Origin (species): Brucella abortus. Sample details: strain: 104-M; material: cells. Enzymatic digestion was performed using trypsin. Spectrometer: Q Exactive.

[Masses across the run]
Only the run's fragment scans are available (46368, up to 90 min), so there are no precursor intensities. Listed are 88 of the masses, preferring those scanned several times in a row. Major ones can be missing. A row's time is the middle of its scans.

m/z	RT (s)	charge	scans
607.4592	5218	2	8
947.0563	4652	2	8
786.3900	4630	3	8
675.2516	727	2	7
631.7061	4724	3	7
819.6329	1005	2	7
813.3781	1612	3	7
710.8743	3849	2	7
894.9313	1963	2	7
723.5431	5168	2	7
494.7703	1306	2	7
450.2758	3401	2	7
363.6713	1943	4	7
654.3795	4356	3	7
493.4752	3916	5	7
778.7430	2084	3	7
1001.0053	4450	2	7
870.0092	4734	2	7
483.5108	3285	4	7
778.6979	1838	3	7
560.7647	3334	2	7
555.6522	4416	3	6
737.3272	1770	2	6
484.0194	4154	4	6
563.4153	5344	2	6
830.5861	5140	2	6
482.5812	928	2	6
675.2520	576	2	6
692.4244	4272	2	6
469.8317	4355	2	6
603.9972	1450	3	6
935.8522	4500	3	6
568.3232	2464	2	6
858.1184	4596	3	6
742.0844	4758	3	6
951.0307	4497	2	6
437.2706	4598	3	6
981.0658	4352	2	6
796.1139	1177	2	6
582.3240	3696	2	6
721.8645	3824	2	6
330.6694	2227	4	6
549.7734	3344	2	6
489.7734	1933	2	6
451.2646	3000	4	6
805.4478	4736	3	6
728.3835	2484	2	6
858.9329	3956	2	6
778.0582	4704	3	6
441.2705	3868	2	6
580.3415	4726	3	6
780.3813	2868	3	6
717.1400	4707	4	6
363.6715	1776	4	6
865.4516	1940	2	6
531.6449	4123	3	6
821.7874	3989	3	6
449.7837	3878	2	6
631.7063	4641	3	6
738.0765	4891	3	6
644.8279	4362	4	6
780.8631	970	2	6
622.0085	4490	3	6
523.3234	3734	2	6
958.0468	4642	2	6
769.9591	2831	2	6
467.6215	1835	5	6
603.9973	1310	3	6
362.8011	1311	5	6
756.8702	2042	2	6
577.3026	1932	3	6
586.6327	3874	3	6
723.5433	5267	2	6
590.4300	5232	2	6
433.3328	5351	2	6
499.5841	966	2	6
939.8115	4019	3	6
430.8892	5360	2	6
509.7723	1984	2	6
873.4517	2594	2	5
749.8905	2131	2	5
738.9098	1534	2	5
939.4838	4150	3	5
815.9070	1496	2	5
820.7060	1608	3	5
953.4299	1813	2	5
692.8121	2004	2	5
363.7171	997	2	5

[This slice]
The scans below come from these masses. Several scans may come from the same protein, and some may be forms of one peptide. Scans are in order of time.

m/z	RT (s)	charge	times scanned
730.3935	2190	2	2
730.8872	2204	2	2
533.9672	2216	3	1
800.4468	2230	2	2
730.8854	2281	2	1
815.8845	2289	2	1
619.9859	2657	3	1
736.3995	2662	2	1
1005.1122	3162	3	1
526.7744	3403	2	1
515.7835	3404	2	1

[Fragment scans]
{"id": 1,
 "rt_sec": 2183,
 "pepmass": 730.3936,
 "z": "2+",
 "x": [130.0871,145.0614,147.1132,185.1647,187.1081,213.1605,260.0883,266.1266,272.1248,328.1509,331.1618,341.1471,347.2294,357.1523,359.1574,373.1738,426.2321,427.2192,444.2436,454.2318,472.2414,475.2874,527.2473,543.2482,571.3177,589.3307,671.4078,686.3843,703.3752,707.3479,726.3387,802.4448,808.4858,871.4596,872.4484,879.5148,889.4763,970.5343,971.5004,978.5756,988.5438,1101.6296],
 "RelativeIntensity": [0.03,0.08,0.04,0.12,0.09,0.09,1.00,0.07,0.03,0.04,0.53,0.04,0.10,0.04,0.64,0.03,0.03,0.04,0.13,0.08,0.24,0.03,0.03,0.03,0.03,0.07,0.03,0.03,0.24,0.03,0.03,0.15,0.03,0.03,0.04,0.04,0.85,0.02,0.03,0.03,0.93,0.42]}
Ranking: {"SGDVIVSVNNQTVK": 0.99}
Protein: Probable periplasmic serine endoprotease DegP-like (htrA, P0C114)
Peaks accounted for:
mz,ion
147.1132,y(1)
347.2294,y(3)
475.2874,y(4)
589.3307,y(5)
703.3752,y(6)
802.4448,y(7)
889.4763,y(8)
988.5438,y(9)
1101.6296,y(10)
145.0614,b(2)
260.0883,b(3)
359.1574,b(4)
472.2414,b(5)
871.4596,b(9)
130.0871,y(1)-NH3
872.4484,y(8)-NH3
970.5343,y(9)-H2O
341.1471,b(4)-H2O
454.2318,b(5)-H2O
331.1618,a(4)
444.2436,a(5)
185.1647,VI-CO internal
187.1081,VS internal
213.1605,VI internal
272.1248,GDV internal
357.1523,NNQ internal

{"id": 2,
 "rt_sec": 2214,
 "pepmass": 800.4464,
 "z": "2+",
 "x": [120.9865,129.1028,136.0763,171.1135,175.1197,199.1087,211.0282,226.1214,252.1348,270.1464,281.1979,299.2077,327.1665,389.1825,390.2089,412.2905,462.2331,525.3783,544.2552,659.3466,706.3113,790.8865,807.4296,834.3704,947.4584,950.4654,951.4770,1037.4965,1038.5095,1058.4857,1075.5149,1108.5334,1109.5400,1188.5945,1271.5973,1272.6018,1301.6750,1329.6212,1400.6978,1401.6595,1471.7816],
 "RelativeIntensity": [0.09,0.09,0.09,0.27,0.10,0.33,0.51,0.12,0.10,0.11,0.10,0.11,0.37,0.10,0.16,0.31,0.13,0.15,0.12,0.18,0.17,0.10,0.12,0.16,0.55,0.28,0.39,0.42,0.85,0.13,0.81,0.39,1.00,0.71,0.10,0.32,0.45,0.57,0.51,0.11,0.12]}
Ranking: {"KAVLLQLQSNDQSR": 0.99}
Protein: Probable periplasmic serine endoprotease DegP-like (htrA, P0C114)
Peaks accounted for:
mz,ion
175.1197,y(1)
390.2089,y(3)
706.3113,y(6)
834.3704,y(7)
947.4584,y(8)
1075.5149,y(9)
1188.5945,y(10)
1301.6750,y(11)
1471.7816,y(13)
299.2077,b(3)
412.2905,b(4)
525.3783,b(5)
1058.4857,y(9)-NH3
281.1979,b(3)-H2O
Probably co-isolated: TPAGYASGSFGPTTAGR, 2+, precursor 799.39. Ions: b(2) 199.1087, b(3) 270.1464, b(4) 327.1665, y(7) 659.3466, y(10) 950.4654, y(11) 1037.4965, y(12) 1108.5334, y(13) 1271.5973

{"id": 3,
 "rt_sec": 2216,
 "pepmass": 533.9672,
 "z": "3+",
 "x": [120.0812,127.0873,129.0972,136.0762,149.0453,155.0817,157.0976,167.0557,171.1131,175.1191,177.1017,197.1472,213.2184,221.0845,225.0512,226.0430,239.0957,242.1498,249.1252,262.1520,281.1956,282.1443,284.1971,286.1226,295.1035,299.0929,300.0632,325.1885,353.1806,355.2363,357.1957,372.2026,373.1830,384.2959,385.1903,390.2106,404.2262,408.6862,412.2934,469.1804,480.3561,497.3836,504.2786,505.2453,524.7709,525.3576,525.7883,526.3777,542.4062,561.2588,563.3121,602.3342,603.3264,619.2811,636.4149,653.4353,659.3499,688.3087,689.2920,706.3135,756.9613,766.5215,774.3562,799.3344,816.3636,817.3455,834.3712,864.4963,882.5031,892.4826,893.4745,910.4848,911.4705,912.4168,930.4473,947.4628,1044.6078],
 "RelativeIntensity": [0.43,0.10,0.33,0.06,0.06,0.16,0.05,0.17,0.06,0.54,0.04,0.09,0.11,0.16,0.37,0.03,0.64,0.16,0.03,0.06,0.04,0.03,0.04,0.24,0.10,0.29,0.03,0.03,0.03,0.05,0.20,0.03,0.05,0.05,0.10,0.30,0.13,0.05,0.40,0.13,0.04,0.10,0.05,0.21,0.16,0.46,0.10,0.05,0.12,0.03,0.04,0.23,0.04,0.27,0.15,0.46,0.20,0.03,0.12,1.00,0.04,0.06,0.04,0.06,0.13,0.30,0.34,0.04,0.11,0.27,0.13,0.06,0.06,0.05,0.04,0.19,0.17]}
Same neutral mass as scan 2, at another charge and at about the same time. The peaks in common include scan 2's b(4), y(1), y(3), y(6), y(7) and y(8).
Ranking: {"KAVLLQLQSNDQSR": 0.99}
Protein: Probable periplasmic serine endoprotease DegP-like (htrA, P0C114)
Peaks accounted for:
mz,ion
175.1191,y(1)
262.1520,y(2)
390.2106,y(3)
619.2811,y(5)
706.3135,y(6)
834.3712,y(7)
947.4628,y(8)
412.2934,b(4)
653.4353,b(6)
766.5215,b(7)
372.2026,y(3)-H2O
373.1830,y(3)-NH3
688.3087,y(6)-H2O
689.2920,y(6)-NH3
816.3636,y(7)-H2O
817.3455,y(7)-NH3
408.6862,y(7)-H2O++
281.1956,b(3)-H2O
636.4149,b(6)-NH3
384.2959,a(4)
284.1971,AVL internal
355.2363,LLQ internal

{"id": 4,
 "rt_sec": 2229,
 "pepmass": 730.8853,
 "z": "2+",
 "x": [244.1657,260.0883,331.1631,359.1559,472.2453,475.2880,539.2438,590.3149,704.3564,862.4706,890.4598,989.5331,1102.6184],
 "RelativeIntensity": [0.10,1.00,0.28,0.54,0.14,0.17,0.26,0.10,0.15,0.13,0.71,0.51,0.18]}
Relative to scan 1, this peptide measures about 0.98 Da heavier. The peaks in common include scan 1's b(3), b(4), b(5) and y(4). Moved by the same mass: that scan's y(5) to 590.3149, y(6) to 704.3564, y(8) to 890.4598, y(9) to 989.5331, y(10) to 1102.6184.
Ranking: {"SGDVIVSVNN(+0.98)QTVK": 0.95}
Protein: Probable periplasmic serine endoprotease DegP-like (htrA, P0C114)
Peaks accounted for:
mz,ion
475.2880,y(4)
590.3149,y(5)
704.3564,y(6)
890.4598,y(8)
989.5331,y(9)
1102.6184,y(10)
260.0883,b(3)
359.1559,b(4)
472.2453,b(5)
331.1631,a(4)

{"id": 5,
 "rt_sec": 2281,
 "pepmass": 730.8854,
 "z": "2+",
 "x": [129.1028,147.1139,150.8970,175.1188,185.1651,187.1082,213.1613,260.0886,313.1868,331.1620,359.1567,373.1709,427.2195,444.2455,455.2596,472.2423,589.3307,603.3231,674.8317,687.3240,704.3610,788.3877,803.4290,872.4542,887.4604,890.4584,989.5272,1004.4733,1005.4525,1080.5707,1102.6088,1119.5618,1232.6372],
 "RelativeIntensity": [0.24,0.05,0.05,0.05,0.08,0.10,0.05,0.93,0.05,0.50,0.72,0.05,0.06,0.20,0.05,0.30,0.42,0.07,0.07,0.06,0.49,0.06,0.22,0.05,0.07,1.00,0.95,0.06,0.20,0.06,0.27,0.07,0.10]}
Same precursor as scan 4. A modification may sit on another residue here, which would move the fragments between the two sites. The peaks in common include that scan's b(3), b(4), b(5), y(6), y(8), y(9) and y(10).
Ranking: {"SGDVIVSVN(+0.98)NQTVK": 0.90, "SGDVIVSVNN(+0.98)QTVK": 0.05}
Protein: Probable periplasmic serine endoprotease DegP-like (htrA, P0C114)
Peaks accounted for (best match):
mz,ion
147.1139,y(1)
589.3307,y(5)
704.3610,y(6)
803.4290,y(7)
890.4584,y(8)
989.5272,y(9)
1102.6088,y(10)
260.0886,b(3)
359.1567,b(4)
472.2423,b(5)
129.1028,y(1)-H2O
687.3240,y(6)-NH3
872.4542,y(8)-H2O
331.1620,a(4)
444.2455,a(5)
185.1651,VI-CO internal
187.1082,VS internal
213.1613,VI internal

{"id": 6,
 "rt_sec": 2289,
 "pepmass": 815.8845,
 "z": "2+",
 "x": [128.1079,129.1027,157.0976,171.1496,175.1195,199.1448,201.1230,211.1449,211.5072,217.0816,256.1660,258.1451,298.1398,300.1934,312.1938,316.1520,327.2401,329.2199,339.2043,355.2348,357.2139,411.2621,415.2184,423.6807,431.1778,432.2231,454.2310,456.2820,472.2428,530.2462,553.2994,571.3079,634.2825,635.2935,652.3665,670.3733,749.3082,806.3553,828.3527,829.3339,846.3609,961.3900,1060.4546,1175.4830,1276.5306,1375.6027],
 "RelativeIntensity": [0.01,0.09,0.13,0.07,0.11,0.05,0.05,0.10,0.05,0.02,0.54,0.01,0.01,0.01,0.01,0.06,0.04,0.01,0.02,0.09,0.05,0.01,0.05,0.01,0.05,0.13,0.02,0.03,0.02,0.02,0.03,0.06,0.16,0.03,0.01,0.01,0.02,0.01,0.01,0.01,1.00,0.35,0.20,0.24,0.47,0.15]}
Ranking: {"GVVVTDVDPDSDAADR": 0.99}
Protein: Probable periplasmic serine endoprotease DegP-like (htrA, P0C114)
Peaks accounted for:
mz,ion
175.1195,y(1)
432.2231,y(4)
634.2825,y(6)
749.3082,y(7)
846.3609,y(8)
423.6807,y(8)++
961.3900,y(9)
1060.4546,y(10)
1175.4830,y(11)
1276.5306,y(12)
1375.6027,y(13)
157.0976,b(2)
256.1660,b(3)
355.2348,b(4)
456.2820,b(5)
571.3079,b(6)
670.3733,b(7)
828.3527,y(8)-H2O
829.3339,y(8)-NH3
553.2994,b(6)-H2O
652.3665,b(7)-H2O
129.1027,a(2)
327.2401,a(4)
171.1496,VV-CO internal
199.1448,VV internal
201.1230,VT internal
217.0816,TD internal
298.1398,VTD-H2O internal
300.1934,VVT internal
316.1520,VTD internal
415.2184,VVTD internal
431.1778,TDVD internal

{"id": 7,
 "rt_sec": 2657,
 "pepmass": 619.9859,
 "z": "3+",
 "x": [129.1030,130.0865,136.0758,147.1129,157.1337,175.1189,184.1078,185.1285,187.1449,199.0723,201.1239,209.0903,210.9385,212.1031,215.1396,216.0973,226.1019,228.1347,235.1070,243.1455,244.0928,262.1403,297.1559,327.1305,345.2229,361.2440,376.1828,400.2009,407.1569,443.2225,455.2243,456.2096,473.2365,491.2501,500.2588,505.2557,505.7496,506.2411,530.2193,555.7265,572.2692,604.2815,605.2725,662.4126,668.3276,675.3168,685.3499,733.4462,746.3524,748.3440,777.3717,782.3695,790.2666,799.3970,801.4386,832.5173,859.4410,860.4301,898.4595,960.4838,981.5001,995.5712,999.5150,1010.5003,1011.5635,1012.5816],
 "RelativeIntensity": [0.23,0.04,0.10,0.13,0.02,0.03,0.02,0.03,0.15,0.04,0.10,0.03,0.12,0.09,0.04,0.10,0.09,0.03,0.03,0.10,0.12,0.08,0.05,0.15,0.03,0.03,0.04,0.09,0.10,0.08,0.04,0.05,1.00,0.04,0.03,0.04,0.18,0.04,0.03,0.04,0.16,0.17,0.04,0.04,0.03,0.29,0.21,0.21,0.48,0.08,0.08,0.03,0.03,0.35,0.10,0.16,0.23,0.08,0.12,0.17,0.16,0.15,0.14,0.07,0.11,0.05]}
Ranking: {"NKAEEINVTIAAMPNDK": 0.99}
Protein: Probable periplasmic serine endoprotease DegP-like (htrA, P0C114)
Peaks accounted for:
mz,ion
147.1129,y(1)
262.1403,y(2)
376.1828,y(3)
473.2365,y(4)
604.2815,y(5)
675.3168,y(6)
746.3524,y(7)
859.4410,y(8)
960.4838,y(9)
243.1455,b(2)
443.2225,b(4)
572.2692,b(5)
685.3499,b(6)
799.3970,b(7)
400.2009,b(7)++
898.4595,b(8)
999.5150,b(9)
500.2588,b(9)++
129.1030,y(1)-H2O
130.0865,y(1)-NH3
455.2243,y(4)-H2O
456.2096,y(4)-NH3
297.1559,b(3)-NH3
668.3276,b(6)-NH3
782.3695,b(7)-NH3
981.5001,b(9)-H2O
491.2501,b(9)-H2O++
157.1337,IA-CO internal
184.1078,PN-CO internal
185.1285,IA internal
187.1449,TI-CO internal
201.1239,VT internal
212.1031,PN internal
215.1396,TI internal
228.1347,IN internal
327.1305,PND internal
Probably co-isolated: NEYVATSITLK, 2+, precursor 619.84. Ions: b(2) 244.0928, y(3) 361.2440, b(3) 407.1569, y(6) 662.4126, y(7) 733.4462, y(8) 832.5173

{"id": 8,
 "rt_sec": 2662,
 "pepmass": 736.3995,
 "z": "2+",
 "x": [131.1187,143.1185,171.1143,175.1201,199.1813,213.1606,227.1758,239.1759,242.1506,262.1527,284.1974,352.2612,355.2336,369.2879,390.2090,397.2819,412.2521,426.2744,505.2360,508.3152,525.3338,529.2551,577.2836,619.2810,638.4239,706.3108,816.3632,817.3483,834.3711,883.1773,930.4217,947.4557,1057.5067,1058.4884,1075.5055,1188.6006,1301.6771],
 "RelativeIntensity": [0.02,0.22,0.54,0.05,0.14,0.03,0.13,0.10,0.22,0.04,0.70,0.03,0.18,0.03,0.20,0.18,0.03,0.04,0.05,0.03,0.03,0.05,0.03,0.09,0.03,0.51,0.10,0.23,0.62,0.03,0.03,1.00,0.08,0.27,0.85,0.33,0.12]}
Relative to scan 2, the neutral mass is about 128.09 Da lighter. Shared peaks include scan 2's y(1), y(3), y(6), y(7), y(8), y(9), y(10) and y(11). Shifted by that mass: scan 2's b(3) to 171.1143 (b(2) here), b(4) to 284.1974 (b(3) here), b(5) to 397.2819 (b(4) here).
Ranking: {"AVLLQLQSNDQSR": 0.99}
Protein: Probable periplasmic serine endoprotease DegP-like (htrA, P0C114)
Peaks accounted for:
mz,ion
175.1201,y(1)
262.1527,y(2)
390.2090,y(3)
505.2360,y(4)
619.2810,y(5)
706.3108,y(6)
834.3711,y(7)
947.4557,y(8)
1075.5055,y(9)
1188.6006,y(10)
1301.6771,y(11)
171.1143,b(2)
284.1974,b(3)
397.2819,b(4)
525.3338,b(5)
638.4239,b(6)
816.3632,y(7)-H2O
817.3483,y(7)-NH3
930.4217,y(8)-NH3
1057.5067,y(9)-H2O
1058.4884,y(9)-NH3
529.2551,y(9)-H2O++
508.3152,b(5)-NH3
143.1185,a(2)
369.2879,a(4)
199.1813,LL-CO internal
213.1606,VL internal
227.1758,LL internal
242.1506,LQ internal
355.2336,LLQ internal

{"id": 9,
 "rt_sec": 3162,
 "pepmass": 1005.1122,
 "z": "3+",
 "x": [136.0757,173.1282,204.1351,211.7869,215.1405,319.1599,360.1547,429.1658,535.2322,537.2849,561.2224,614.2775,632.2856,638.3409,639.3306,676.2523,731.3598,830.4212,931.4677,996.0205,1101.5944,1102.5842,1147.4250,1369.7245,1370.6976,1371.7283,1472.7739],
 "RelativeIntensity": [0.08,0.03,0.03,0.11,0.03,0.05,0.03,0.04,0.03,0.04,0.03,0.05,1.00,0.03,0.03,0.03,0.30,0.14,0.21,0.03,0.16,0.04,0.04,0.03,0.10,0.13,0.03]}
Ranking: {"SGSQSNDNDGGQGETLDSYGLTVVPSEDGK": 0.90}
Protein: Probable periplasmic serine endoprotease DegP-like (htrA, P0C114)
Peaks accounted for:
mz,ion
204.1351,y(2)
319.1599,y(3)
535.2322,y(5)
632.2856,y(6)
731.3598,y(7)
830.4212,y(8)
931.4677,y(9)
1101.5944,y(11)
360.1547,b(4)
561.2224,b(6)
676.2523,b(7)
1147.4250,b(12)
614.2775,y(6)-H2O
429.1658,b(5)-H2O
215.1405,TL internal
136.0757,Y immonium

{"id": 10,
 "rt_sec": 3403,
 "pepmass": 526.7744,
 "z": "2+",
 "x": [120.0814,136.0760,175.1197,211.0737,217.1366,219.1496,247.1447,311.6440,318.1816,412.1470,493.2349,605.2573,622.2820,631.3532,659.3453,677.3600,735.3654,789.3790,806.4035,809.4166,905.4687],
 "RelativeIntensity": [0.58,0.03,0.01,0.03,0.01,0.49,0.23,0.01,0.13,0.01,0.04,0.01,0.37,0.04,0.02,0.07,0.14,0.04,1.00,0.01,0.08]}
Ranking: {"FVALPINQE with a sodium ion in place of a proton (+21.982 Da); the site is not settled": 0.90}
Protein: Probable periplasmic serine endoprotease DegP-like (htrA, P0C114)
Peaks accounted for:
mz,ion
412.1470,y(3)
622.2820,y(5)
735.3654,y(6)
806.4035,y(7)
905.4687,y(8)
247.1447,b(2)
318.1816,b(3)
605.2573,y(5)-NH3
789.3790,y(7)-NH3
219.1496,a(2)
120.0814,F immonium

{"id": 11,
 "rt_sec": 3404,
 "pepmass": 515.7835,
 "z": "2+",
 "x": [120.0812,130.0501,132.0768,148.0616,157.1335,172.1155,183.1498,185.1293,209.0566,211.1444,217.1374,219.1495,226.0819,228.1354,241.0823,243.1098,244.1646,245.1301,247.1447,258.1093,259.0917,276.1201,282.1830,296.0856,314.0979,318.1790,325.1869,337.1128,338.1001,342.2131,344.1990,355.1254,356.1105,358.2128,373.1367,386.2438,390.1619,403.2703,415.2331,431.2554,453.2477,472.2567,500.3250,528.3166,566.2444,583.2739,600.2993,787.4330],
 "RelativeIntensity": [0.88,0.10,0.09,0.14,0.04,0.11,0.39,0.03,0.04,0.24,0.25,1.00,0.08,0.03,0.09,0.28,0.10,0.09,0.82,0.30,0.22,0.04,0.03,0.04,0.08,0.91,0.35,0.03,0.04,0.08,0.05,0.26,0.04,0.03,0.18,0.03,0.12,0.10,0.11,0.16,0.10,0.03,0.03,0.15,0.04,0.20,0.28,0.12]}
Relative to scan 10, this peptide measures about 21.98 Da lighter. The peaks in common include scan 10's b(2) and b(3). Moved by the same mass: scan 10's y(3) to 390.1619, y(5) to 600.2993.
Ranking: {"FVALPINQE": 0.99}
Protein: Probable periplasmic serine endoprotease DegP-like (htrA, P0C114)
Peaks accounted for:
mz,ion
148.0616,y(1)
276.1201,y(2)
390.1619,y(3)
600.2993,y(5)
247.1447,b(2)
318.1790,b(3)
528.3166,b(5)
130.0501,y(1)-H2O
258.1093,y(2)-H2O
259.0917,y(2)-NH3
373.1367,y(3)-NH3
583.2739,y(5)-NH3
219.1495,a(2)
500.3250,a(5)
157.1335,AL-CO internal
183.1498,LP-CO internal
185.1293,AL internal
211.1444,LP internal
228.1354,IN internal
243.1098,NQ internal
282.1830,ALP internal
325.1869,PIN internal
453.2477,PINQ internal
120.0812,F immonium

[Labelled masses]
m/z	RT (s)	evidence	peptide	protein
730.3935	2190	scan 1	SGDVIVSVNNQTVK	htrA
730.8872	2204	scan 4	SGDVIVSVNN(+0.98)QTVK	htrA
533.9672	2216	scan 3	KAVLLQLQSNDQSR	htrA
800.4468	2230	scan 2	KAVLLQLQSNDQSR	htrA
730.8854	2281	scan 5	SGDVIVSVN(+0.98)NQTVK (site uncertain)	htrA
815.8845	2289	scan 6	GVVVTDVDPDSDAADR	htrA
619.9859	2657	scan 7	NKAEEINVTIAAMPNDK	htrA
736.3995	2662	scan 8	AVLLQLQSNDQSR	htrA
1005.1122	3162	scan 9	SGSQSNDNDGGQGETLDSYGLTVVPSEDGK	htrA
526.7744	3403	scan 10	FVALPINQE plus a sodium ion in place of a proton (+21.982 Da), site not determined	htrA
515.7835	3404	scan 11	FVALPINQE	htrA

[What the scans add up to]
- Scans 1, 2, 3, 4, 5, 6, 7, 8, 9, 10 and 11: 7 peptides of Probable periplasmic serine endoprotease DegP-like (htrA, P0C114). These scans cover residues 392-408, 411-456, 460-473 and 491-513 of its 513 residues.